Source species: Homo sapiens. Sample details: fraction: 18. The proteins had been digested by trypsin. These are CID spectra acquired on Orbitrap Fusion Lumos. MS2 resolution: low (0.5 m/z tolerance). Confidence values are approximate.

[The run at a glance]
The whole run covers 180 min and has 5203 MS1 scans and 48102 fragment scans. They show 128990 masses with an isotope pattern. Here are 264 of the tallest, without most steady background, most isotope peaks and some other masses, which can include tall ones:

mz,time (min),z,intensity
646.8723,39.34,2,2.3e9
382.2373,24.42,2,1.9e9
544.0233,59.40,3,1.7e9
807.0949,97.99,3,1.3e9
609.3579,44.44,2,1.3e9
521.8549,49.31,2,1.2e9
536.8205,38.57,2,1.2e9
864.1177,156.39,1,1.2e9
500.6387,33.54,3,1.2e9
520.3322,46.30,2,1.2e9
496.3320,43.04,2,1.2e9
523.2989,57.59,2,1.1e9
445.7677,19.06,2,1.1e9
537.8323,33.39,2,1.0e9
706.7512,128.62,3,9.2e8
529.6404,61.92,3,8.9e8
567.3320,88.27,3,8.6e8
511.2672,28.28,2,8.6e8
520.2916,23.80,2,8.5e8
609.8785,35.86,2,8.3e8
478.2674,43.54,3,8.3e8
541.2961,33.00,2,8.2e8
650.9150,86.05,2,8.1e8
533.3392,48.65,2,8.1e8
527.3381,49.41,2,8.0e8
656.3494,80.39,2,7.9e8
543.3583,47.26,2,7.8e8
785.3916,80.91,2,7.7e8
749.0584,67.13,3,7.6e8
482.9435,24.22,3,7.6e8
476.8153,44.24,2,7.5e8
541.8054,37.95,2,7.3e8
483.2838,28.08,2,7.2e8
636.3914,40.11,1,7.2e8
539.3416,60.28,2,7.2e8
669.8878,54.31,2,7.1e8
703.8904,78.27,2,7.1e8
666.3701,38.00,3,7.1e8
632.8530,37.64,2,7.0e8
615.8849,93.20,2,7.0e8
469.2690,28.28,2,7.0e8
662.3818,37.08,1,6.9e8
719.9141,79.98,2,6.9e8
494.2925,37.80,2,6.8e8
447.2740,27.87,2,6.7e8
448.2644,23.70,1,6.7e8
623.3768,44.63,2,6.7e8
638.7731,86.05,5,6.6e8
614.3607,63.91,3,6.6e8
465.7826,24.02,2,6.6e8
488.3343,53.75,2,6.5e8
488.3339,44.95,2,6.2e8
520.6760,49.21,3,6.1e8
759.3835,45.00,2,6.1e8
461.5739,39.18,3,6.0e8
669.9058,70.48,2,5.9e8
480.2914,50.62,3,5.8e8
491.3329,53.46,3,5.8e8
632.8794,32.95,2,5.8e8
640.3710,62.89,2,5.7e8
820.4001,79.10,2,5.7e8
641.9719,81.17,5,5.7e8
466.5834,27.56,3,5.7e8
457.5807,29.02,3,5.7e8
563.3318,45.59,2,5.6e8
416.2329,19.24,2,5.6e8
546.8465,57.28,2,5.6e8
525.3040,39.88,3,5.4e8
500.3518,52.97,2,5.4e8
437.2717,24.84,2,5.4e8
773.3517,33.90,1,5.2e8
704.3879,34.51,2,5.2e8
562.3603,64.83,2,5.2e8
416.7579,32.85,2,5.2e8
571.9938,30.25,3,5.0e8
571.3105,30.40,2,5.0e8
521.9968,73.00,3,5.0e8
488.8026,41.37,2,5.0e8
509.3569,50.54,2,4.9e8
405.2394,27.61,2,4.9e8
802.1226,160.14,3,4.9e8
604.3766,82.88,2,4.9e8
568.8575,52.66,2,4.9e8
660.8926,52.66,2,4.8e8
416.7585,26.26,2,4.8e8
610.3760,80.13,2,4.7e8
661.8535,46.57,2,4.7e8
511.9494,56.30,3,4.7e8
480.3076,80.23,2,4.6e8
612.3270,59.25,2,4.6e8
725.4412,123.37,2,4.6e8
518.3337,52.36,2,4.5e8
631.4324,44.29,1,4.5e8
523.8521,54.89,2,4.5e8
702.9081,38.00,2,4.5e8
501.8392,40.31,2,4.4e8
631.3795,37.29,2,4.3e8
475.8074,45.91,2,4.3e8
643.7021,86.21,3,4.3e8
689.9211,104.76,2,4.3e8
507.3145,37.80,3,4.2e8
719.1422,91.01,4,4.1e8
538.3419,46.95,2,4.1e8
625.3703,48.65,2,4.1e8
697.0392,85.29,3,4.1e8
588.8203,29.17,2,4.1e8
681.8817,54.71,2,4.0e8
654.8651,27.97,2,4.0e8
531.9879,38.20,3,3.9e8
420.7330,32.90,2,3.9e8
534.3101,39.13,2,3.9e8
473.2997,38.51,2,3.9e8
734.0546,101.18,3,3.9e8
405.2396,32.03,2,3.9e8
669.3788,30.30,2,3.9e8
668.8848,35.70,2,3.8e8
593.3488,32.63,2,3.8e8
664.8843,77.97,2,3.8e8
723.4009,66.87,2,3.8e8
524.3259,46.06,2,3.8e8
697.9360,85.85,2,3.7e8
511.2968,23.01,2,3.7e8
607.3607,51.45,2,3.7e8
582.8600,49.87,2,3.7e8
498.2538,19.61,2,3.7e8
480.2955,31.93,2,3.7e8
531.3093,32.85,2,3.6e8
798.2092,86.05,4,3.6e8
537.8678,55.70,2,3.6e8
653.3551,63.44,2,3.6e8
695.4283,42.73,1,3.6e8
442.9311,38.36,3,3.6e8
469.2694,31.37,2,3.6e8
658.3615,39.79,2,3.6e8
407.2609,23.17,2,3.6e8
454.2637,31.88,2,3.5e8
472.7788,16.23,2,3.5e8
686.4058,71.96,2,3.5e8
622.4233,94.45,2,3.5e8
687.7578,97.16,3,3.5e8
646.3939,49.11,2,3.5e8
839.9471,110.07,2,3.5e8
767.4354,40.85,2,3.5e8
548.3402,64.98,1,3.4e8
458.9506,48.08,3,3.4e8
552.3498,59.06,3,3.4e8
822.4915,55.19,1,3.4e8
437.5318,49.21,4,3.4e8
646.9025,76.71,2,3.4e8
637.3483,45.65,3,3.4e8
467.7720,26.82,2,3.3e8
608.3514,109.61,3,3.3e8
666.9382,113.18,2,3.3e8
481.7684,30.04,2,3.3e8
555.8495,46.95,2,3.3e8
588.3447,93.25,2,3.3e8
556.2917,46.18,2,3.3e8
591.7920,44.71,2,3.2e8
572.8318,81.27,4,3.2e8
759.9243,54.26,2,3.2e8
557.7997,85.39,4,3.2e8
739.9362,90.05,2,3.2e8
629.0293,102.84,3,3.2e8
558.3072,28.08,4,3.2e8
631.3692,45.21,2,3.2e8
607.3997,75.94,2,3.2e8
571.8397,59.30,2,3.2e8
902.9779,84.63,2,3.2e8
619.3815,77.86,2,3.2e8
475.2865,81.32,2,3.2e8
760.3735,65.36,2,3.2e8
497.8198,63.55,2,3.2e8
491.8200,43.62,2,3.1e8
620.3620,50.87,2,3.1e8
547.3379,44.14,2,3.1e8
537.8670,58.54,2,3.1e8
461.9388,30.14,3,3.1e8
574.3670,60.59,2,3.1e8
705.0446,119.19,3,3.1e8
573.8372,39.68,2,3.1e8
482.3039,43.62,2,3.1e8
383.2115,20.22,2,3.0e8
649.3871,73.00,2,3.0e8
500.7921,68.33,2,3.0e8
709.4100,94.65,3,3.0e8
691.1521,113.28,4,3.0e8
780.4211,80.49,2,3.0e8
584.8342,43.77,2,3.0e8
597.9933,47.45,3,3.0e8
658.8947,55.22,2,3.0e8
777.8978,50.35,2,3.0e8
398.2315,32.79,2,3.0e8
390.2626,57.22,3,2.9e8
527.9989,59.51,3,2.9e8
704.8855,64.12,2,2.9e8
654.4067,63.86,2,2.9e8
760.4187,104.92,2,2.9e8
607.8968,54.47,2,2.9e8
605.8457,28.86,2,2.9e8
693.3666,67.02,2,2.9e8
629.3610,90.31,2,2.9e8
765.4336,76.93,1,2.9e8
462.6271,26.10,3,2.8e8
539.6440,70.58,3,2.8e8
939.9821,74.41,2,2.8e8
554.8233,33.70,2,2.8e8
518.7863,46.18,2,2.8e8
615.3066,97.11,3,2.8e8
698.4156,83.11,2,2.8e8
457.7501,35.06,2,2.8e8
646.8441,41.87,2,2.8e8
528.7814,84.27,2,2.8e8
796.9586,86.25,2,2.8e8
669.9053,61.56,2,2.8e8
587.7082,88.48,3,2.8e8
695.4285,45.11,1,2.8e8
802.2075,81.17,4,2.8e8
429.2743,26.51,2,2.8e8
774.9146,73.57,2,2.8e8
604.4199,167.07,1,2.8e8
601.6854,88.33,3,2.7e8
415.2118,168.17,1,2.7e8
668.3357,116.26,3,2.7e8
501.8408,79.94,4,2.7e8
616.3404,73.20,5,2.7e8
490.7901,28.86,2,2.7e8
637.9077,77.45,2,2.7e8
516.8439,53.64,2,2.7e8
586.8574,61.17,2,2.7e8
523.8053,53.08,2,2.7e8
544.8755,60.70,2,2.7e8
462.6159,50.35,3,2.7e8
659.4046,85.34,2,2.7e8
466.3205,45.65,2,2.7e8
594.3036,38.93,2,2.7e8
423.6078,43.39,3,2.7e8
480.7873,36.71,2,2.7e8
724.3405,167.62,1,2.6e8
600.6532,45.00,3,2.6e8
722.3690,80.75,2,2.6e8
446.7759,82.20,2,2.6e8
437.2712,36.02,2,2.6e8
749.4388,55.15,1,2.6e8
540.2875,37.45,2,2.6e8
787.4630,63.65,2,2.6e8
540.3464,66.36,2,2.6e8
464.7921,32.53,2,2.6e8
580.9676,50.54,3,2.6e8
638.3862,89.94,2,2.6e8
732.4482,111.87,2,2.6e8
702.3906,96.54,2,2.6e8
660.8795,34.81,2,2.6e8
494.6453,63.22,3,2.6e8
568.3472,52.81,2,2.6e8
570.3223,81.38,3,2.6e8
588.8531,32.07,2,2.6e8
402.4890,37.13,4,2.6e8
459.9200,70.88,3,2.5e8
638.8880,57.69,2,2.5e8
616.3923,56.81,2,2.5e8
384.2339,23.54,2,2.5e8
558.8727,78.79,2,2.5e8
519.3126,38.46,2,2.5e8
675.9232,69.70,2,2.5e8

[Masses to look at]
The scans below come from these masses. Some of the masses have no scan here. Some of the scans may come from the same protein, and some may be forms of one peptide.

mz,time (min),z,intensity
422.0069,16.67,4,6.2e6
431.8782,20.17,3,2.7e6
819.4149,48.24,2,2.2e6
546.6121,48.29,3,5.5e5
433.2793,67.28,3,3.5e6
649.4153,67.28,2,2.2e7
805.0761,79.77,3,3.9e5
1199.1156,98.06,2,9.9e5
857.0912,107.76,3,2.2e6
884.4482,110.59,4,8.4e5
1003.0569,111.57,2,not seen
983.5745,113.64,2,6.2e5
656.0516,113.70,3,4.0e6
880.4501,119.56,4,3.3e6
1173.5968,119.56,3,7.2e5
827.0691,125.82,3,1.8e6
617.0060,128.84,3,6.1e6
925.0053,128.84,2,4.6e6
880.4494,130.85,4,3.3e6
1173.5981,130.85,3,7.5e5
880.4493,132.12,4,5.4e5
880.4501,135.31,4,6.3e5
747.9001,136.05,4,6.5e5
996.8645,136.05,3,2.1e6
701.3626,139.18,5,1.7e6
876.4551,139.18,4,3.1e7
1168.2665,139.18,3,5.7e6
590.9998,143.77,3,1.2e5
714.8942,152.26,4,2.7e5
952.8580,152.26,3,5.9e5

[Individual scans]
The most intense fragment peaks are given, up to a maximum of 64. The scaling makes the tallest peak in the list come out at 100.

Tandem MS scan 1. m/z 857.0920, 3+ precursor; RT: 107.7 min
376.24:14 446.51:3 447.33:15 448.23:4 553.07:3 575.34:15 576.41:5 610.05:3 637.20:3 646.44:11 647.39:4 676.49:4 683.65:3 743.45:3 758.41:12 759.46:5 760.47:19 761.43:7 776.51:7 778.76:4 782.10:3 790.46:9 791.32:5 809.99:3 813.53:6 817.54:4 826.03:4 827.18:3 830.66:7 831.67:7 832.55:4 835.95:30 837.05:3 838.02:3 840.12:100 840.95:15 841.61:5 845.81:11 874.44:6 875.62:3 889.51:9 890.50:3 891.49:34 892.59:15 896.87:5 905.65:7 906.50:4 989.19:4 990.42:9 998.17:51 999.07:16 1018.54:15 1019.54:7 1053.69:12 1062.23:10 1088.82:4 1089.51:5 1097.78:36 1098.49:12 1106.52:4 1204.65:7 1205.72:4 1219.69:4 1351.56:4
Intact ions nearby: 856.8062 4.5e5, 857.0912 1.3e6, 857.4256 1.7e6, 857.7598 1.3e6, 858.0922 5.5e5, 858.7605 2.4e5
Matched peaks: y1 +K[TMT6plex] (376.24), y2 +A (447.33), y3 +Q (575.34), y4 +A (646.44), y5 +N (760.47), y6 +M (891.49), y9++ +NNV (610.05), y11++ +WM[Oxidation] (776.51), b5 (758.41), b6 +M (889.51), b7 +E (1018.54), b8 +W (1204.65), b9 +M[Oxidation] (1351.56), b9++ (676.49), b11++ +NN (790.46), b12++ +V (840.12), b15++ +MNA (998.17), b16++ +Q (1062.23), b17++ +A (1097.78), y5-NH3 (743.45), y6-NH3 (874.44), y7 or a7 (990.42), y2 13C (448.23), y3 13C (576.41), y4 13C (647.39), b5 13C (759.46), y5 13C (761.43), y6-NH3 13C (875.62), b6 13C (890.50), y6 13C (892.59), b7 13C (1019.54), b8 13C (1205.72)
Candidate: [TMT6plex]-SVNEVMEWM[Oxidation]NNVMNAQAK[TMT6plex]
Probability: 0.99
Close rivals: none found
From: Heat shock protein 105 kDa (HSPH1, Q92598)

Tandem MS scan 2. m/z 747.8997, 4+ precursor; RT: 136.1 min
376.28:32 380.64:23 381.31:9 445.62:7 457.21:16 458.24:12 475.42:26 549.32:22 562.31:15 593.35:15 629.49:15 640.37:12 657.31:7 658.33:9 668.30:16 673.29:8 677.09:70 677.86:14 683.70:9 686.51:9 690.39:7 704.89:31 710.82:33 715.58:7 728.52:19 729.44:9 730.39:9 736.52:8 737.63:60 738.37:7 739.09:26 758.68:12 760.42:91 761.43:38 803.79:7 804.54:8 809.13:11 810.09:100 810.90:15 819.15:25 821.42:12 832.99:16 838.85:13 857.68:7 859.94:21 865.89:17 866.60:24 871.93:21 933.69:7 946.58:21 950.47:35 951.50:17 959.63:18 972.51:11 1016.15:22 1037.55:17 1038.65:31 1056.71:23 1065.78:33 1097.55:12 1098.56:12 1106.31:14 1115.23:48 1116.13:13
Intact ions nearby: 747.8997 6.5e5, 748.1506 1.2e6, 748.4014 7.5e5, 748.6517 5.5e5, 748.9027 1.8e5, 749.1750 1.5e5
Matched peaks: y1 +K[TMT6plex] (376.28), y2 +V (475.42), y3 +S (562.31), y5 +PT (760.42), y11++ (677.09), y12++ +Y (758.68), y13++ +T (809.13), y14++ +D (866.60), y15++ +C[Carbamidomethyl] (946.58), b2 +[TMT6plex]-IN (457.21), b4 +SN (658.33), b5 +Y (821.42), b6 +E (950.47), b7 +F (1097.55), b11++ (819.15), b14++ +PAI (959.63), b15++ +I (1016.15), b16++ +V (1065.78), b17++ +V (1115.23), y14-H2O++ (857.68), b4-H2O (640.37), b11-H2O++ (810.09), b16-H2O++ (1056.71), b17-H2O++ (1106.31), y5 13C (761.43), b6 13C (951.50)
Candidate: [TMT6plex]-INSNYEFC[Carbamidomethyl]DTYPAIIVVPTSVK[TMT6plex]
Probability: 0.99
Close rivals: none found
From: Phosphatidylinositol-3-phosphate phosphatase MTMR1 (MTMR1, Q13613)

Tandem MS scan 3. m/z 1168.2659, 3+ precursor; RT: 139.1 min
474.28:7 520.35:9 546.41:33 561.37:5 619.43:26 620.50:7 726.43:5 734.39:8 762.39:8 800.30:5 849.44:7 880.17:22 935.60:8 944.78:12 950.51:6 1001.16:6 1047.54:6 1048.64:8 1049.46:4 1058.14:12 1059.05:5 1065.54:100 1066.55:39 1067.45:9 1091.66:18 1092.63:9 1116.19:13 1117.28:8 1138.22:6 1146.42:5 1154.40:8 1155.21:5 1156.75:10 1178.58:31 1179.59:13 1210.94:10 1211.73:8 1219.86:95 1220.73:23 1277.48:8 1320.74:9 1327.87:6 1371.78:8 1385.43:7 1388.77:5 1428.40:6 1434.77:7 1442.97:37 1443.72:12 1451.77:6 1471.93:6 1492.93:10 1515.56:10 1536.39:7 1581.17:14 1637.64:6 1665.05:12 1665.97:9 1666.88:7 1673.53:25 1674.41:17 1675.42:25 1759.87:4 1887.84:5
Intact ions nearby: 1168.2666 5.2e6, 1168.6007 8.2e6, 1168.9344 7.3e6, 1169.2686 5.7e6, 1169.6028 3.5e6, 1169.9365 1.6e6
Matched peaks: y3 +SGK[TMT6plex] (520.35), y4 +V (619.43), y5 +D (734.39), y6 +K[TMT6plex] (1091.66), y6++ (546.41), y8 +ND (1320.74), y9 +M (1451.77), y9++ (726.43), y11++ +C[Carbamidomethyl]F (880.17), y12++ +E (944.78), y13++ +I (1001.16), y14++ +N (1058.14), y17++ +LPL (1219.86), y18++ +D (1277.48), y19++ +T (1327.87), y21++ +NS (1428.40), y22++ +S (1471.93), y23++ +S (1515.56), y24++ +M (1581.17), b2 +[TMT6plex]-LM (474.28), b3 +S (561.37), b5 +SN (762.39), b6 +S (849.44), b7 +T (950.51), b8 +D (1065.54), b9 +L (1178.58), b11 +PL (1388.77), b20++ (1385.43), b21++ +D (1442.97), y9-NH3 (1434.77), y12-H2O++ (935.60), b8-H2O (1047.54), y4 13C (620.50), b8 13C (1066.55), y6 13C (1092.63), b9 13C (1179.59)
Candidate: [TMT6plex]-LMSSNSTDLPLNIEC[Carbamidomethyl]FMNDK[TMT6plex]DVSGK[TMT6plex]
Probability: 0.99
Close rivals: none found
From: Heat shock protein 105 kDa (HSPH1, Q92598)

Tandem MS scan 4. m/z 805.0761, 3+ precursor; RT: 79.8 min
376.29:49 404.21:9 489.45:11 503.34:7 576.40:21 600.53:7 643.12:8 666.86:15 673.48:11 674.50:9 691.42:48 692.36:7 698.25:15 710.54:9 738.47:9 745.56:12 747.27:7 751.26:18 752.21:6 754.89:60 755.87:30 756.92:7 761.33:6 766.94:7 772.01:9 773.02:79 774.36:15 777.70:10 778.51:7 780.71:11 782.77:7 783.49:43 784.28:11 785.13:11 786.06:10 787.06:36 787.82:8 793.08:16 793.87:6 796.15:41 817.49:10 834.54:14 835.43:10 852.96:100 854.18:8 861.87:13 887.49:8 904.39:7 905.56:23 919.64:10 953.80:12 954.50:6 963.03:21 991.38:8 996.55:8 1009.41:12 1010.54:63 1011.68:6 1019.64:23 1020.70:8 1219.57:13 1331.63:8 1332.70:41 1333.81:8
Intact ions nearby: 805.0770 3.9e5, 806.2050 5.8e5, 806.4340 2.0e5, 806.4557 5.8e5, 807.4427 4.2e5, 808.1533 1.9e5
Matched peaks: y1 +K[TMT6plex] (376.29), y2 +L (489.45), y3 +S (576.40), y4 +D (691.42), y6 +TI (905.56), b5 (817.49), b6 +S (904.39), b7 +S (991.38), b10++ +EM[Oxidation]Q (698.25), b11++ +L (754.89), b13++ +TI (861.87), b14++ +D (919.64), b15++ +S (963.03), b16++ +L (1019.64), y4-H2O (673.48), b13-H2O++ (852.96), b16-H2O++ (1010.54), y4 13C (692.36)
Candidate: [TMT6plex]-TEDNQSSEM[Oxidation]QLTIDSLK[TMT6plex]
Probability: 0.99
Close rivals: none found
From: Soluble lamin-associated protein of 75 kDa (FAM169A, Q9Y6X4)

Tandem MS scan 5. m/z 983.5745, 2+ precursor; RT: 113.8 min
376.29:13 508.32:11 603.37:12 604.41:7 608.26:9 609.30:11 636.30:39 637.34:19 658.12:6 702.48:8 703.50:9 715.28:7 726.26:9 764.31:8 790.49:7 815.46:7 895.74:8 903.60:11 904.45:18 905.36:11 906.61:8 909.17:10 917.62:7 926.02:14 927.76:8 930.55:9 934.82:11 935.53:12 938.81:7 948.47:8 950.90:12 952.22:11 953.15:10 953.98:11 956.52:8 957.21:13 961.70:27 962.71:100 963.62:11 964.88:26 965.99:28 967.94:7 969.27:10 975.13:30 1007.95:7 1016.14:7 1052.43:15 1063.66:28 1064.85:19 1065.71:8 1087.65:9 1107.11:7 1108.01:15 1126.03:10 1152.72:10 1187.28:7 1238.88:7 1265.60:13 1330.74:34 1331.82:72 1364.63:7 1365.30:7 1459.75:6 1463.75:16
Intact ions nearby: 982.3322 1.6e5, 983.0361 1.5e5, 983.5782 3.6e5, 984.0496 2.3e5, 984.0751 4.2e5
Matched peaks: y1 +K[TMT6plex] (376.29), y3 +VQ (603.37), y4 +V (702.48), y5 +I (815.46), y6 +F (962.71), y7 +T (1063.66), y10 +PGI (1330.74), b2 +[TMT6plex]-DY (508.32), b3 +Q (636.30), b5 +PG (790.49), b6 +I (903.60), b4-H2O (715.28), a3 (608.26), b3 13C (637.34), y6 13C (963.62), y7 13C (1064.85)
Candidate: [TMT6plex]-DYQPGITFIVVQK[TMT6plex]
Probability: 0.99
Close rivals: none found
From: Protein argonaute-2 (AGO2, Q9UKV8)

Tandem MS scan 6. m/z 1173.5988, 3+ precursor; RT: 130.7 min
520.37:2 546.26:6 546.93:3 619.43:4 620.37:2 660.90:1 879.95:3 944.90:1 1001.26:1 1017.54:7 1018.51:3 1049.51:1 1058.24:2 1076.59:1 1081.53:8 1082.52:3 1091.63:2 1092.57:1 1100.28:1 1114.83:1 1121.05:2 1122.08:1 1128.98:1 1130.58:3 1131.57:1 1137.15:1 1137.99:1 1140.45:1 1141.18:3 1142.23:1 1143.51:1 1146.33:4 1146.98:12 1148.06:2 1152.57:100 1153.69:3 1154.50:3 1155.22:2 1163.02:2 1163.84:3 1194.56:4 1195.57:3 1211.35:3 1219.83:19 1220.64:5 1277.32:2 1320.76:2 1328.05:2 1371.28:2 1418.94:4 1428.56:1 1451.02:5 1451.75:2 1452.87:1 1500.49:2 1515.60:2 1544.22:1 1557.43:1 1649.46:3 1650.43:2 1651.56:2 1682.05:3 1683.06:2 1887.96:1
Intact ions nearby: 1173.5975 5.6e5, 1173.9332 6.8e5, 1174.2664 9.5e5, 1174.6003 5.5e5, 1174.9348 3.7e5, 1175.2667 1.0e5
Compared with scan 3, this peptide measures about 16.00 Da heavier. Recurring here: scan 3's y4, y6++, y9, y17++ and y18++. Moved by the same mass, divided by the ion's charge: that scan's b8 to 1081.53, b9 to 1194.56, b21++ to 1451.02.
Matched peaks: y4 (619.43), y6++ +K[TMT6plex]D (546.26), y9 +MND (1451.75), y17++ (1219.83), y18++ +D (1277.32), b8 (1081.53), b9 +L (1194.56), b21++ (1451.02), y4 13C (620.37), b8 13C (1082.52), b9 13C (1195.57), y9 13C (1452.87)
Candidate: [TMT6plex]-LM[Oxidation]SSNSTDLPLNIEC[Carbamidomethyl]FMNDK[TMT6plex]DVSGK[TMT6plex]
Probability: 0.99
Close rivals: none found
From: Heat shock protein 105 kDa (HSPH1, Q92598)

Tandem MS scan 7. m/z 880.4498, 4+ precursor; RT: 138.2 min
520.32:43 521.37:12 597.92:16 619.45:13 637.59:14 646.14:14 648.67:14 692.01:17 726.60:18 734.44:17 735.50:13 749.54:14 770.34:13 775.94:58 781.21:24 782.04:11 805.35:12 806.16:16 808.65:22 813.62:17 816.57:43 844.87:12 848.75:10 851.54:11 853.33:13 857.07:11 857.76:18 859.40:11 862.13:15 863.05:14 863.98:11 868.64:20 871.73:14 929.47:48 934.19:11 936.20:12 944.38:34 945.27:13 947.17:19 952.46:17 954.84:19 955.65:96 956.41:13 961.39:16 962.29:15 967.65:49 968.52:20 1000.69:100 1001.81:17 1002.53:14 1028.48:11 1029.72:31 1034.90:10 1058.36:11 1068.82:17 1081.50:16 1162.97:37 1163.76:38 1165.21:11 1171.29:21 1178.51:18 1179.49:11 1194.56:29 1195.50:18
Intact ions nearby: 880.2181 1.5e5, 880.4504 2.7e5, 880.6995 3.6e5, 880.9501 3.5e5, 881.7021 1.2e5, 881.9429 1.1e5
Same neutral mass as scan 6, at another charge, but 8 min later. Shared peaks include scan 6's b8, b9 and y4.
Matched peaks: y3 +SGK[TMT6plex] (520.32), y4 +V (619.45), y5 +D (734.44), y12++ (944.38), y14++ +NI (1058.36), y16++ +PL (1162.97), y16+++ (775.94), b8 (1081.50), b9 +L (1194.56), b13++ (816.57), y3 13C (521.37), b9 13C (1195.50)
Candidate: [TMT6plex]-LM[Oxidation]SSNSTDLPLNIEC[Carbamidomethyl]FMNDK[TMT6plex]DVSGK[TMT6plex]
Probability: 0.90
Close rivals: none found
From: Heat shock protein 105 kDa (HSPH1, Q92598)

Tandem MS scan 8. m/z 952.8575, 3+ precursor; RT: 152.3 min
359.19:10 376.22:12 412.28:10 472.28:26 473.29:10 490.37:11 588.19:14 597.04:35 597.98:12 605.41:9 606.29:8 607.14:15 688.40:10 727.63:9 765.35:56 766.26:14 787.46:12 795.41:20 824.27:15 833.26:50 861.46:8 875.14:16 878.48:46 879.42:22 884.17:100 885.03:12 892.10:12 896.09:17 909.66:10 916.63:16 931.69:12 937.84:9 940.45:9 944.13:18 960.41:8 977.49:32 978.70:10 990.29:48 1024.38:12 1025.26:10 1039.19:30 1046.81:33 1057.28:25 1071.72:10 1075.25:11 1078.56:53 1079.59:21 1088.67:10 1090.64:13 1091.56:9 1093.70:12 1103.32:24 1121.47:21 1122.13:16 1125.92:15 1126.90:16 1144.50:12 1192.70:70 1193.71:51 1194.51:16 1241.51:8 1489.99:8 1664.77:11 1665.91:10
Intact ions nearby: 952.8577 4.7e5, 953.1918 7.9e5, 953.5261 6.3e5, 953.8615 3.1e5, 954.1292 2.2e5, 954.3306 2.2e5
Matched peaks: y1 +K[TMT6plex] (376.22), y2 +N (490.37), y3 +D (605.41), y4 +C[Carbamidomethyl] (765.35), y5 +L (878.48), y6 +V (977.49), y7 +L (1090.64), y12 (1664.77), y12++ (833.26), y18++ (1144.50), b1 +[TMT6plex]-E (359.19), b2 +I (472.28), b5 +PPE (795.41), b9 (1192.70), b9++ (597.04), b14++ (884.17), b15++ +L (940.45), b16++ +V (990.29), b17++ +L (1046.81), b18++ +C[Carbamidomethyl] (1126.90), y5-NH3 (861.46), b14-H2O++ (875.14), b15-H2O++ (931.69), y4 13C (766.26), y5 13C (879.42), y7 13C (1091.56), b9 13C (1193.71), y12 13C (1665.91)
Candidate: [TMT6plex]-EIPPELGNLPSLNYLVLC[Carbamidomethyl]DNK[TMT6plex]
Probability: 0.99
Close rivals: none found
From: Leucine-rich repeat-containing protein 58 (LRRC58, Q96CX6)

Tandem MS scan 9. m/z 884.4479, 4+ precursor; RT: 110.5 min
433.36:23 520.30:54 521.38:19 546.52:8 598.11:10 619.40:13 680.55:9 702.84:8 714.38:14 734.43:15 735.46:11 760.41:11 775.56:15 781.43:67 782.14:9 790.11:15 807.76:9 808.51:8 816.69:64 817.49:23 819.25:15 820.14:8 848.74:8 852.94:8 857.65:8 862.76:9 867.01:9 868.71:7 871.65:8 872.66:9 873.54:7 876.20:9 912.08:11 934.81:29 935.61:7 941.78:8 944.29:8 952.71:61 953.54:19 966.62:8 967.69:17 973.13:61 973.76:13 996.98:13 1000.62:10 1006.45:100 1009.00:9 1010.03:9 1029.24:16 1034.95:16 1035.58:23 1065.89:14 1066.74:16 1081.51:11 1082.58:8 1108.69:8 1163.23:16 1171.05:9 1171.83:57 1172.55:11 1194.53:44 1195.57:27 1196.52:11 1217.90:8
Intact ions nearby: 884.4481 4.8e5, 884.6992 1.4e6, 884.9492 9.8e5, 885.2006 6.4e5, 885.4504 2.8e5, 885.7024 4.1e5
Relative to scan 6, this peptide measures about 15.99 Da heavier. The peaks in common include scan 6's b8, b9, y4 and y6++.
Matched peaks: y2 +GK[TMT6plex] (433.36), y3 +S (520.30), y4 +V (619.40), y5 +D (734.43), y6++ +K[TMT6plex] (546.52), y12++ (952.71), y13++ +I (1009.00), y14++ +N (1065.89), y16++ +PL (1171.05), y16+++ (781.43), b7 (966.62), b8 +D (1081.51), b9 +L (1194.53), b11++ +PL (702.84), b13++ +NI (816.69), y3 13C (521.38), b8 13C (1082.58), b9 13C (1195.57)
Candidate: [TMT6plex]-LM[Oxidation]SSNSTDLPLNIEC[Carbamidomethyl]FM[Oxidation]NDK[TMT6plex]DVSGK[TMT6plex]
Probability: 0.99
Close rivals: none found
From: Heat shock protein 105 kDa (HSPH1, Q92598)

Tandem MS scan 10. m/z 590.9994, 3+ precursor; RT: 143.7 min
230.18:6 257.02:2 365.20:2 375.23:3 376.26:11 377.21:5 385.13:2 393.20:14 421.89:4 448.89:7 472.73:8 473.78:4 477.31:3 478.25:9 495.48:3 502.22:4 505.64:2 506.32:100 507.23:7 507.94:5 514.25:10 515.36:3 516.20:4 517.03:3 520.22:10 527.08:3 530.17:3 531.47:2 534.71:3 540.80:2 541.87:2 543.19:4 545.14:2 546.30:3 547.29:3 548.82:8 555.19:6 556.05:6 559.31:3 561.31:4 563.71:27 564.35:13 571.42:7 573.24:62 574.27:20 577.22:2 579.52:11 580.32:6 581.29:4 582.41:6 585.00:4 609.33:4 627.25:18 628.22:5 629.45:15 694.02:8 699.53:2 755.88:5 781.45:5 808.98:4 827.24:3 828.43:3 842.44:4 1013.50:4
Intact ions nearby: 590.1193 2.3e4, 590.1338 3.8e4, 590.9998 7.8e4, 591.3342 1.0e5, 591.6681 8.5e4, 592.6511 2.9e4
Matched peaks: y2 +TH (257.02), y3 +Q (385.13), y4 +E (514.25), y5 +L (627.25), b3 +[TMT6plex]-IEV (571.42), b5 +PL (781.45), b6++ +Y (472.73), b8++ +SL (573.24), b9++ +L (629.45), b10++ +E (694.02), y5-H2O (609.33), y4 13C (515.36), y5 13C (628.22)
Candidate: [TMT6plex]-IEVPLYSLLEQTH
Probability: 0.90
Close rivals: none found
From: Heat shock protein 105 kDa (HSPH1, Q92598)

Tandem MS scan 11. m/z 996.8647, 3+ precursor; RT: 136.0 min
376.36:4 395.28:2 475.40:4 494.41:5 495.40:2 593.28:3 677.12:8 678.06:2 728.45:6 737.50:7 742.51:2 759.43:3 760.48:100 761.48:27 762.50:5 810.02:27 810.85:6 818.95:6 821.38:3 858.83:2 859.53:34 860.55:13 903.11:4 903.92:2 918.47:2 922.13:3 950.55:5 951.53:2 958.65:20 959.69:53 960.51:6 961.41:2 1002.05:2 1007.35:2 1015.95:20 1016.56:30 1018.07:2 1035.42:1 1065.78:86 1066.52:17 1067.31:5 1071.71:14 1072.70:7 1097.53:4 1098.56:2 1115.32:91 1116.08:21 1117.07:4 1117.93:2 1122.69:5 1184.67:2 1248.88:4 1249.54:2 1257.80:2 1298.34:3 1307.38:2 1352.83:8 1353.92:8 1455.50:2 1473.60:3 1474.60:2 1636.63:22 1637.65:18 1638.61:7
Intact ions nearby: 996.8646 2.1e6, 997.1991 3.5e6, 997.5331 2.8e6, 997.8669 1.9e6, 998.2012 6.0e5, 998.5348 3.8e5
Same neutral mass as scan 2, at another charge and at about the same time. Recurring here: scan 2's b14++, b15++, b16++, b17++, y1, y2, y5 and y11++.
Matched peaks: y1 +K[TMT6plex] (376.36), y2 +V (475.40), y5 +PTS (760.48), y6 +V (859.53), y7 +V (958.65), y8 +I (1071.71), y11 +PAI (1352.83), y11++ (677.12), b5 (821.38), b7 +EF (1097.53), b10 +C[Carbamidomethyl]DT (1473.60), b11 +Y (1636.63), b11++ (818.95), b13++ +PA (903.11), b14++ +I (959.69), b15++ +I (1015.95), b16++ +V (1065.78), b17++ +V (1115.32), b11-H2O++ (810.02), b21-H2O++ (1298.34), y5 13C (761.48), y6 13C (860.55), y8 13C (1072.70), b7 13C (1098.56), y11 13C (1353.92), b10 13C (1474.60), b11 13C (1637.65)
Candidate: [TMT6plex]-INSNYEFC[Carbamidomethyl]DTYPAIIVVPTSVK[TMT6plex]
Probability: 0.99
Close rivals: none found
From: Phosphatidylinositol-3-phosphate phosphatase MTMR1 (MTMR1, Q13613)

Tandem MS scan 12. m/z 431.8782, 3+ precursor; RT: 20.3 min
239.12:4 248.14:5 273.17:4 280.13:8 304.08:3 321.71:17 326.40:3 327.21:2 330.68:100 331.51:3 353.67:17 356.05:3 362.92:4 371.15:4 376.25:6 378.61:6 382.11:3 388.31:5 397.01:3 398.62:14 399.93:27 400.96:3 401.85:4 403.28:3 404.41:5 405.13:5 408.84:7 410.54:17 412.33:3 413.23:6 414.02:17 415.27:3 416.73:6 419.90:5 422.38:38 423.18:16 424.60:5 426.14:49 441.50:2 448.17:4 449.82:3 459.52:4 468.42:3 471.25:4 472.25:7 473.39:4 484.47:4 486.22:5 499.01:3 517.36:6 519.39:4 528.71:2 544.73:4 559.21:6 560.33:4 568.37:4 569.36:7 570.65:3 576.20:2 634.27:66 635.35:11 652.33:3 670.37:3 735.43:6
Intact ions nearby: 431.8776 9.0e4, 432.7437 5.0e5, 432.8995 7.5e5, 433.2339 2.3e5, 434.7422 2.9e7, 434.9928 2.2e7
Matched peaks: y3 +SC[Carbamidomethyl]R (422.38), y4 +H (559.21), y4++ (280.13), y5++ +T (330.68), b3 +[TMT6plex]-AFA (519.39), b4 +D (634.27), b5 +T (735.43), y5-H2O++ (321.71), parent-H2O+++ (426.14), b4 13C (635.35)
Candidate: [TMT6plex]-AFADTHSC[Carbamidomethyl]R
Probability: 0.95
Close rivals: none found
From: Kelch-like protein 20 (KLHL20, Q9Y2M5)

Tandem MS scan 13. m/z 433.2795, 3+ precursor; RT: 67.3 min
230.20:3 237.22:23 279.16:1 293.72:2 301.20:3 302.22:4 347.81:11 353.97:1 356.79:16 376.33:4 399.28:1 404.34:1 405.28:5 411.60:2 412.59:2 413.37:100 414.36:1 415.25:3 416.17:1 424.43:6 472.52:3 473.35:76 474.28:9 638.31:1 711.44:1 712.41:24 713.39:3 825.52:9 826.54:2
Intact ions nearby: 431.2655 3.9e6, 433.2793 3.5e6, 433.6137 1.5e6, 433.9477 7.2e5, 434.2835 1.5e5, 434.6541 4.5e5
Matched peaks: y1 +K[TMT6plex] (376.33), y2 +P (473.35), y2++ (237.22), b6 (712.41), b6++ (356.79), b7 +L (825.52), b7++ (413.37), b6-H2O++ (347.81), y2 13C (474.28), b6 13C (713.39), b7 13C (826.54)
Candidate: [TMT6plex]-LGGPSALPK[TMT6plex]
Probability: 0.90
Close rivals: none found
From: Leucine-rich repeat-containing protein 58 (LRRC58, Q96CX6)

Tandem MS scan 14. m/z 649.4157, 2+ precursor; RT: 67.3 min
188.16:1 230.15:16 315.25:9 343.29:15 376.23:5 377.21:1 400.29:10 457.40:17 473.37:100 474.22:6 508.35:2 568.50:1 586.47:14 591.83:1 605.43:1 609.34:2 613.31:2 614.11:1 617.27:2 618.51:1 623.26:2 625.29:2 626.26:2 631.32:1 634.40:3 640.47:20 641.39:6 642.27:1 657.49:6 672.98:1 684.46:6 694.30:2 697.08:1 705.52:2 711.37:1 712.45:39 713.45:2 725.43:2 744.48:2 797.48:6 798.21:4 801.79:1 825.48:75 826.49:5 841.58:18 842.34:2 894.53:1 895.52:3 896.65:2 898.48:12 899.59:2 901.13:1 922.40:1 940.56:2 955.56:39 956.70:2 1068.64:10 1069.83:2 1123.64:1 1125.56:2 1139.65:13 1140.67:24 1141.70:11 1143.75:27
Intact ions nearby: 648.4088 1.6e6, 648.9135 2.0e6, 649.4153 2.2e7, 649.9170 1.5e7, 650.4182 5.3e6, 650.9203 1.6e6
Same neutral mass as scan 13, at another charge and at about the same time. Recurring here: that scan's b6, b7, y1 and y2.
Matched peaks: y1 +K[TMT6plex] (376.23), y2 +P (473.37), y3 +L (586.47), y4 +A (657.49), y6 +PS (841.58), y7 +G (898.48), y8 +G (955.56), b1 +[TMT6plex]-L (343.29), b2 +G (400.29), b3 +G (457.40), b6 +PSA (712.45), b7 +L (825.48), a1 (315.25), a6 (684.46), a7 (797.48), y1 13C (377.21), y2 13C (474.22), b6 13C (713.45), b7 13C (826.49), y7 13C (899.59), y8 13C (956.70)
Candidate: [TMT6plex]-LGGPSALPK[TMT6plex]
Probability: 0.99
Close rivals: none found
From: Leucine-rich repeat-containing protein 58 (LRRC58, Q96CX6)

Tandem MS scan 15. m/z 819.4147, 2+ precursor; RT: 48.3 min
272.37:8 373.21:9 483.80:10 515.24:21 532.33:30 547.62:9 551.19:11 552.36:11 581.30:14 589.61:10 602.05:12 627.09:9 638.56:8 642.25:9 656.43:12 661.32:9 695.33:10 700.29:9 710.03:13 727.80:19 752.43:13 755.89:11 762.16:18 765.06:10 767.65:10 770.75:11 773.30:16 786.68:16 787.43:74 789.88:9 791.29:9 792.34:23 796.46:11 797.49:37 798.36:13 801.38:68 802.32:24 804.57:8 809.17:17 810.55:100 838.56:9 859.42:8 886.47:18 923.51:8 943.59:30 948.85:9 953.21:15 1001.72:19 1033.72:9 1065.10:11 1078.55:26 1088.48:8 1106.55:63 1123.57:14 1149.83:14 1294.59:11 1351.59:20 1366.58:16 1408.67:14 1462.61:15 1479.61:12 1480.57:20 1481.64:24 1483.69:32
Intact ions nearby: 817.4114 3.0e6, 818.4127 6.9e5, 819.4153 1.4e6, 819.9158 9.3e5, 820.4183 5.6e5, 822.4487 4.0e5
Matched peaks: y4 (532.33), y5 +Y (695.33), y6 +G (752.43), y11 (1123.57), y14 +GGG (1294.59), y15 +G (1351.59), b5 (515.24), b9 (773.30), b10 +I (886.47), b11 +G (943.59), b12 +Y (1106.55), b14 +PY (1366.58), b12-H2O (1088.48), a3 (373.21), a12 (1078.55), parent-H2O++ (810.55)
Candidate: [TMT6plex]-GGGGGGSGGIGYPYPR
Probability: 0.99
Close rivals: none found
From: Heterogeneous nuclear ribonucleoprotein U (HNRNPU, Q00839)

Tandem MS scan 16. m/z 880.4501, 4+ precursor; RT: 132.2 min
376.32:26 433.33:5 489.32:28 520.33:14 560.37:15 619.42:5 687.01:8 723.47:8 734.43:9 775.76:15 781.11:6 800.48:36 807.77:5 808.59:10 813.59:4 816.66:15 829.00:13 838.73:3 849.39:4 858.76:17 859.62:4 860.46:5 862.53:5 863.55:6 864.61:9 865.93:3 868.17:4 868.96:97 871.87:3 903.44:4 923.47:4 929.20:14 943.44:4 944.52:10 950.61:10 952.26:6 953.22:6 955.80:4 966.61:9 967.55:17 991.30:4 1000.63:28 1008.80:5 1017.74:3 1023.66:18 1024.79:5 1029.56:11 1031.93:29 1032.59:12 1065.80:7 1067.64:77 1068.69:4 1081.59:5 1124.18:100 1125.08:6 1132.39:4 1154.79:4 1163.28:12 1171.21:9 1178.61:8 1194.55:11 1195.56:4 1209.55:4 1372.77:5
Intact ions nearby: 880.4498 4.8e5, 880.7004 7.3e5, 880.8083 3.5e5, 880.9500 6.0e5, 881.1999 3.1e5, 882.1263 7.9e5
The same precursor as scan 7, but 6 min earlier. A modification may sit on another residue here, which would move the fragments between the two sites. The peaks in common include that scan's y3, y4 and y5.
Matched peaks: y1 +K[TMT6plex] (376.32), y2 +G (433.33), y3 +S (520.33), y4 +V (619.42), y5 +D (734.43), y16++ (1171.21), b6 (849.39), b7 +T (950.61), b9 +DL (1178.61), b13++ (808.59)
Candidate: [TMT6plex]-LMSSNSTDLPLNIEC[Carbamidomethyl]FM[Oxidation]NDK[TMT6plex]DVSGK[TMT6plex]
Probability: 0.85
Close rivals: [TMT6plex]-LM[Oxidation]SSNSTDLPLNIEC[Carbamidomethyl]FMNDK[TMT6plex]DVSGK[TMT6plex] - 0.05
The peaks do not settle the modification site.
From: Heat shock protein 105 kDa (HSPH1, Q92598)

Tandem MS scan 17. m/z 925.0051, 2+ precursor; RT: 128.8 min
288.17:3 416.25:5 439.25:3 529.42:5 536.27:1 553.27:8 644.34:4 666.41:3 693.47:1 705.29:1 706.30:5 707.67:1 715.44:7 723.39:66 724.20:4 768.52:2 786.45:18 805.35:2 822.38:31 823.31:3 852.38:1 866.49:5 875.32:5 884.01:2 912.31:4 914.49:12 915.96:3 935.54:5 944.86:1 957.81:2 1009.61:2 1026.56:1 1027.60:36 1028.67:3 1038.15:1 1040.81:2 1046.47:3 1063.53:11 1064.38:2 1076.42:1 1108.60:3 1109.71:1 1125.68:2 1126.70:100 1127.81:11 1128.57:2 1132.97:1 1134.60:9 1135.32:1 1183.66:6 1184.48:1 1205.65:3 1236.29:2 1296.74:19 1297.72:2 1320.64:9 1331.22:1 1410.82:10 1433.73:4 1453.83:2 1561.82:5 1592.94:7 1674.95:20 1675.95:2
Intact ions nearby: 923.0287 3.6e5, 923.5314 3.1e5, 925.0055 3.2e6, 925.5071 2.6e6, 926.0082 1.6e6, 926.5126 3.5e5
Matched peaks: y2 +LR (288.17), y3 +C[Trioxidation] (439.25), y4 +N (553.27), y5 +L (666.41), y6 +G (723.39), y7 +V (822.38), y8 +I (935.54), y9 +Q (1063.53), y10 +A (1134.60), y11 +A (1205.65), y12 +D (1320.64), y13 +L (1433.73), b2 +[TMT6plex]-SV (416.25), b3 +L (529.42), b4 +D (644.34), b5 +A (715.44), b6 +A (786.45), b7 +Q (914.49), b8 +I (1027.60), b9 +V (1126.70), b10 +G (1183.66), b11 +L (1296.74), b12 +N (1410.82), b13 +C[Trioxidation] (1561.82), b14 +L (1674.95), y6-NH3 (706.30), y9-NH3 (1046.47), b8-H2O (1009.61), b9-H2O (1108.60), parent-H2O++ (915.96), y6 13C (724.20), y7 13C (823.31), b8 13C (1028.67), y9 13C (1064.38), b9 13C (1127.81), b10 13C (1184.48), b11 13C (1297.72), b14 13C (1675.95)
Candidate: [TMT6plex]-SVLDAAQIVGLNC[Trioxidation]LR
Probability: 0.90
Close rivals: none found
From: Heat shock protein 105 kDa (HSPH1, Q92598)

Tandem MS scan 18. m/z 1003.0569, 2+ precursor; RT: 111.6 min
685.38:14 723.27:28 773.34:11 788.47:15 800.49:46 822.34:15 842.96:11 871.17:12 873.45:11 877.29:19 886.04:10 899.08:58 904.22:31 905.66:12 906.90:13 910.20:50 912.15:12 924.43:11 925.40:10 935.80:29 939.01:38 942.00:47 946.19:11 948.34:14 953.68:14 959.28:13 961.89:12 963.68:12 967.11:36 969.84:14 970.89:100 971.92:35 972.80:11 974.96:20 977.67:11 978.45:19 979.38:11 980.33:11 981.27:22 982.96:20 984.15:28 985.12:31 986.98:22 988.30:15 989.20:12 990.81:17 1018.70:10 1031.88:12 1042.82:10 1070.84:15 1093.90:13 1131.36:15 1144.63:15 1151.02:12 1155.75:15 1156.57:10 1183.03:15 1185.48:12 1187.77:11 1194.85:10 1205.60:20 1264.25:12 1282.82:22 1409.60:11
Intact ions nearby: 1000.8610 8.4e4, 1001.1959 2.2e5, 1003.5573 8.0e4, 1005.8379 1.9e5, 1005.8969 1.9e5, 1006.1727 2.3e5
Matched peaks: y6 (723.27), y7 +V (822.34), y11 (1205.60), b4 (685.38), b5 +D (800.49), b10 (1282.82), b7-H2O (924.43)
Candidate: [TMT6plex]-RSVLDAAQIVGLNC[Trioxidation]LR
Probability: 0.30
Close rivals: another sequence or form - 0.70
From: Heat shock protein 105 kDa (HSPH1, Q92598), if the peptide is right

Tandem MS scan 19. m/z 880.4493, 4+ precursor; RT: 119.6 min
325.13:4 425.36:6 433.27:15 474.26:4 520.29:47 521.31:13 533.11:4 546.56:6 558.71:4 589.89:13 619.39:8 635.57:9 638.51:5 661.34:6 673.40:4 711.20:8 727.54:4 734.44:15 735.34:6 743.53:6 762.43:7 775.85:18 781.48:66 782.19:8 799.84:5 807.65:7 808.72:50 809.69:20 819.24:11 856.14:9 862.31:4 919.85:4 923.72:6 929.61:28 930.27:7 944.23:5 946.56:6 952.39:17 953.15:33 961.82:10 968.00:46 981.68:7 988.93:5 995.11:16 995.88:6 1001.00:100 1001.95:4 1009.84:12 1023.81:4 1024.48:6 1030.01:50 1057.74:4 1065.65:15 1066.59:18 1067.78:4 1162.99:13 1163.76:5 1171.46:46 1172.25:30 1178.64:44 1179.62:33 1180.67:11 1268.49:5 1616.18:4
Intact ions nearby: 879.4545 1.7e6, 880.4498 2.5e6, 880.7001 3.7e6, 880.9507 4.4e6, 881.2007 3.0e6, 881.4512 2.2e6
The same precursor as scan 7, but 19 min earlier. A modification may sit on another residue here, which would move the fragments between the two sites. Recurring here: scan 7's y3, y4 and y5.
Matched peaks: y2 +GK[TMT6plex] (433.27), y3 +S (520.29), y4 +V (619.39), y5 +D (734.44), y6++ +K[TMT6plex] (546.56), y12++ (952.39), y12+++ (635.57), y14+++ +NI (711.20), y16++ +PL (1171.46), y16+++ (781.48), y20+++ (919.85), b2 +[TMT6plex]-LM (474.26), b5 +SSN (762.43), b8 +STD (1065.65), b9 +L (1178.64), b9++ (589.89), b13++ (808.72), b15++ +EC[Carbamidomethyl] (953.15), y3 13C (521.31), y5 13C (735.34), b9 13C (1179.62)
Candidate: [TMT6plex]-LMSSNSTDLPLNIEC[Carbamidomethyl]FM[Oxidation]NDK[TMT6plex]DVSGK[TMT6plex]
Probability: 0.99
Close rivals: none found
From: Heat shock protein 105 kDa (HSPH1, Q92598)

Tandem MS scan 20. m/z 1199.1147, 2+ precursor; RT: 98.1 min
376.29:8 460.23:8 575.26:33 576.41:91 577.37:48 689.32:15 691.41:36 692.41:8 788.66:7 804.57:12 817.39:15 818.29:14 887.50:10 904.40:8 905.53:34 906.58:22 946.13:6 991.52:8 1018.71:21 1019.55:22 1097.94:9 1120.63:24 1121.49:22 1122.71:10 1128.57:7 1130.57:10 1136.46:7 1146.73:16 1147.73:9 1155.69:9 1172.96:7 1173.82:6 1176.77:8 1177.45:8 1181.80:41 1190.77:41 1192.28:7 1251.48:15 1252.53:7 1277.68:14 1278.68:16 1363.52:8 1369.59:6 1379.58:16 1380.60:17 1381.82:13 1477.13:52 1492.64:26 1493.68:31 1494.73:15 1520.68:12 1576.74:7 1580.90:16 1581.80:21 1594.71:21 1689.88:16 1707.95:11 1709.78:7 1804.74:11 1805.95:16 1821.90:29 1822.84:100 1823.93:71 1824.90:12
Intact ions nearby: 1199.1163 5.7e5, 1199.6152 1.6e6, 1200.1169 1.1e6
Relative to scan 4, this peptide measures about 15.99 Da lighter. The peaks in common include scan 4's b5, b6, b7, y1, y3, y4 and y6.
Matched peaks: y1 +K[TMT6plex] (376.29), y3 +SL (576.41), y4 +D (691.41), y5 +I (804.57), y6 +T (905.53), y7 +L (1018.71), y8 +Q (1146.73), y9 +M (1277.68), y11 +SE (1493.68), y12 +S (1580.90), y14 +NQ (1822.84), b2 +[TMT6plex]-TE (460.23), b3 +D (575.26), b4 +N (689.32), b5 +Q (817.39), b6 +S (904.40), b7 +S (991.52), b8 +E (1120.63), b9 +M (1251.48), b10 +Q (1379.58), b11 +L (1492.64), b14 +TID (1821.90), y8-H2O (1128.57), y14-NH3 (1805.95), b12-NH3 (1576.74), b14-NH3 (1804.74), y6-H2O or b6-NH3 (887.50), y4 13C (692.41), y6 13C (906.58), y8 13C (1147.73), b9 13C (1252.53), b10 13C (1380.60), y11 13C (1494.73), y14 13C (1823.93)
Candidate: [TMT6plex]-TEDNQSSEMQLTIDSLK[TMT6plex]
Probability: 0.99
Close rivals: none found
From: Soluble lamin-associated protein of 75 kDa (FAM169A, Q9Y6X4)

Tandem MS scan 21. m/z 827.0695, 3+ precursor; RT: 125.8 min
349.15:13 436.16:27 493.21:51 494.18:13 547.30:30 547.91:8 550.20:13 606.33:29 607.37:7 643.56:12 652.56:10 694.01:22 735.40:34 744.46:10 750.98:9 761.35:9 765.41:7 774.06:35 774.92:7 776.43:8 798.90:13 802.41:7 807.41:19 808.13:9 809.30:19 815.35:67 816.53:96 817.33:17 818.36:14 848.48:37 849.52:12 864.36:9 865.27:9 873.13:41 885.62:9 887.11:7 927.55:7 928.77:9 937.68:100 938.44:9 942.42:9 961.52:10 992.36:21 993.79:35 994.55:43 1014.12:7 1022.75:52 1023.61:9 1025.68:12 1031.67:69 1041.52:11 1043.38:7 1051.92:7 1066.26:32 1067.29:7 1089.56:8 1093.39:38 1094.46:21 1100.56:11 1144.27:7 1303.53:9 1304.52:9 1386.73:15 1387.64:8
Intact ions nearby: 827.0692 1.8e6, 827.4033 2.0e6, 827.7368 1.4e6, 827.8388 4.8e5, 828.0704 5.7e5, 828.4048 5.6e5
Matched peaks: y3 +SSR (349.15), y4 +S (436.16), y5 +G (493.21), y6 +L (606.33), y7 +E (735.40), y8 +L (848.48), y9 +L (961.52), y10 +Q (1089.56), y13 +PLS (1386.73), y13++ (694.01), y14++ +T (744.46), b2 +[TMT6plex]-C[Carbamidomethyl]C[Carbamidomethyl] (550.20), b5 +PC[Carbamidomethyl]G (864.36), b6 +Q (992.36), b7 +T (1093.39), b7++ (547.30), b9 +PL (1303.53), b12++ +SQL (816.53), b13++ +L (873.13), b14++ +E (937.68), b15++ +L (993.79), b16++ +G (1022.75), b17++ +S (1066.26), b11-H2O++ (750.98), b18-H2O++ (1100.56), b19-H2O++ (1144.27), b4 or b12-H2O++ (807.41), y5 13C (494.18), y6 13C (607.37), y8 13C (849.52), b7 13C (1094.46), y13 13C (1387.64)
Candidate: [TMT6plex]-C[Carbamidomethyl]C[Carbamidomethyl]PC[Carbamidomethyl]GQTPLSQLLELGSSSR
Probability: 0.99
Close rivals: none found
From: Transcriptional repressor NF-X1 (NFX1, Q12986)

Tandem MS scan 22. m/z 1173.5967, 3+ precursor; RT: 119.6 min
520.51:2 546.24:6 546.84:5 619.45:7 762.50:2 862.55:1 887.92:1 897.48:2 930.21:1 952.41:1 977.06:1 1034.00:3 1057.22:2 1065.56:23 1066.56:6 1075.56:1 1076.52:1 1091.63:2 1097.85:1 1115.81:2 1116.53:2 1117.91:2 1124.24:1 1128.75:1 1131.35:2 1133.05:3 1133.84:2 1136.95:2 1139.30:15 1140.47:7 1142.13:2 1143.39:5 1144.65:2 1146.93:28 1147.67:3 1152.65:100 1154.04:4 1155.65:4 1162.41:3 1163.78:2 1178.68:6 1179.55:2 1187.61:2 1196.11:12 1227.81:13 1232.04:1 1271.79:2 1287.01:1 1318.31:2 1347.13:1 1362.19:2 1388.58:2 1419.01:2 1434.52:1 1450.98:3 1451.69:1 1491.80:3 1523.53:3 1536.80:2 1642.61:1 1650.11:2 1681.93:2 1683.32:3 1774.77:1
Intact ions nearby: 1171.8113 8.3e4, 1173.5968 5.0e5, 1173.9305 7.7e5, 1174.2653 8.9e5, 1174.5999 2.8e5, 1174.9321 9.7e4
Same neutral mass as scan 19, in a different charge state and at about the same time. The peaks in common include scan 19's b8, b9, y3 and y4.
Matched peaks: y3 +SGK[TMT6plex] (520.51), y4 +V (619.45), y17++ (1227.81), y23++ (1523.53), b8 (1065.56), b9 +L (1178.68), y14-H2O++ (1057.22), b8 13C (1066.56), b9 13C (1179.55)
Candidate: [TMT6plex]-LMSSNSTDLPLNIEC[Carbamidomethyl]FM[Oxidation]NDK[TMT6plex]DVSGK[TMT6plex]
Probability: 0.90
Close rivals: none found
From: Heat shock protein 105 kDa (HSPH1, Q92598)

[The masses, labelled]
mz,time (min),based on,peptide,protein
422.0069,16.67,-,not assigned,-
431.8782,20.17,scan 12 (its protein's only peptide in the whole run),[TMT6plex]-AFADTHSC[Carbamidomethyl]R,KLHL20 (rests on one peptide)
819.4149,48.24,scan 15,[TMT6plex]-GGGGGGSGGIGYPYPR,HNRNPU
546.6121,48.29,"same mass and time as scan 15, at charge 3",[TMT6plex]-GGGGGGSGGIGYPYPR,HNRNPU
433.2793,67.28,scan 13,[TMT6plex]-LGGPSALPK[TMT6plex],LRRC58
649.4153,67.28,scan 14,[TMT6plex]-LGGPSALPK[TMT6plex],LRRC58
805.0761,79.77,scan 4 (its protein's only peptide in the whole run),[TMT6plex]-TEDNQSSEM[Oxidation]QLTIDSLK[TMT6plex],FAM169A (rests on one peptide)
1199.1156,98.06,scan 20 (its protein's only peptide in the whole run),[TMT6plex]-TEDNQSSEMQLTIDSLK[TMT6plex],FAM169A (rests on one peptide)
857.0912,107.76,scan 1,[TMT6plex]-SVNEVMEWM[Oxidation]NNVMNAQAK[TMT6plex],HSPH1
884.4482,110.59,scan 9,[TMT6plex]-LM[Oxidation]SSNSTDLPLNIEC[Carbamidomethyl]FM[Oxidation]NDK[TMT6plex]DVSGK[TMT6plex],HSPH1
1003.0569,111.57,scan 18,[TMT6plex]-RSVLDAAQIVGLNC[Trioxidation]LR (only a guess),"HSPH1, if the peptide is right"
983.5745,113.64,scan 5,[TMT6plex]-DYQPGITFIVVQK[TMT6plex],AGO2
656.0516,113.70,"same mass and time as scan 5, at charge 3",[TMT6plex]-DYQPGITFIVVQK[TMT6plex],AGO2
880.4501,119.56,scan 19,[TMT6plex]-LMSSNSTDLPLNIEC[Carbamidomethyl]FM[Oxidation]NDK[TMT6plex]DVSGK[TMT6plex],HSPH1
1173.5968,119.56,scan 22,[TMT6plex]-LMSSNSTDLPLNIEC[Carbamidomethyl]FM[Oxidation]NDK[TMT6plex]DVSGK[TMT6plex],HSPH1
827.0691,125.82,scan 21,[TMT6plex]-C[Carbamidomethyl]C[Carbamidomethyl]PC[Carbamidomethyl]GQTPLSQLLELGSSSR,NFX1
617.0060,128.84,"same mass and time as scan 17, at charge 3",[TMT6plex]-SVLDAAQIVGLNC[Trioxidation]LR,HSPH1
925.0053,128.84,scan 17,[TMT6plex]-SVLDAAQIVGLNC[Trioxidation]LR,HSPH1
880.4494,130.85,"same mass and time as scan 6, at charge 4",[TMT6plex]-LM[Oxidation]SSNSTDLPLNIEC[Carbamidomethyl]FMNDK[TMT6plex]DVSGK[TMT6plex],HSPH1
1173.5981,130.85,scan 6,[TMT6plex]-LM[Oxidation]SSNSTDLPLNIEC[Carbamidomethyl]FMNDK[TMT6plex]DVSGK[TMT6plex],HSPH1
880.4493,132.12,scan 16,[TMT6plex]-LMSSNSTDLPLNIEC[Carbamidomethyl]FM[Oxidation]NDK[TMT6plex]DVSGK[TMT6plex] (site uncertain),HSPH1
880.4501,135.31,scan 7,[TMT6plex]-LM[Oxidation]SSNSTDLPLNIEC[Carbamidomethyl]FMNDK[TMT6plex]DVSGK[TMT6plex],HSPH1
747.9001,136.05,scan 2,[TMT6plex]-INSNYEFC[Carbamidomethyl]DTYPAIIVVPTSVK[TMT6plex],MTMR1
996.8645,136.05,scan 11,[TMT6plex]-INSNYEFC[Carbamidomethyl]DTYPAIIVVPTSVK[TMT6plex],MTMR1
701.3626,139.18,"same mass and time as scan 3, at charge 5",[TMT6plex]-LMSSNSTDLPLNIEC[Carbamidomethyl]FMNDK[TMT6plex]DVSGK[TMT6plex],HSPH1
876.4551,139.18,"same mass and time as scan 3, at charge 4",[TMT6plex]-LMSSNSTDLPLNIEC[Carbamidomethyl]FMNDK[TMT6plex]DVSGK[TMT6plex],HSPH1
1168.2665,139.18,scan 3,[TMT6plex]-LMSSNSTDLPLNIEC[Carbamidomethyl]FMNDK[TMT6plex]DVSGK[TMT6plex],HSPH1
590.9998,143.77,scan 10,[TMT6plex]-IEVPLYSLLEQTH,HSPH1
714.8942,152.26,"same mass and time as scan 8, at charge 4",[TMT6plex]-EIPPELGNLPSLNYLVLC[Carbamidomethyl]DNK[TMT6plex],LRRC58
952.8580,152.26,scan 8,[TMT6plex]-EIPPELGNLPSLNYLVLC[Carbamidomethyl]DNK[TMT6plex],LRRC58

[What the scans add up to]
- Scans 1, 3, 6, 7, 9, 10, 16, 17, 19 and 22: 4 peptides of Heat shock protein 105 kDa (HSPH1, Q92598). These scans cover residues 155-169, 276-300, 317-329 and 754-771 of its 858 residues. Scan 18 may belong here too.
- Scans 8, 13 and 14: 2 peptides of Leucine-rich repeat-containing protein 58 (LRRC58, Q96CX6). These scans cover residues 103-111 and 180-200 of its 371 residues.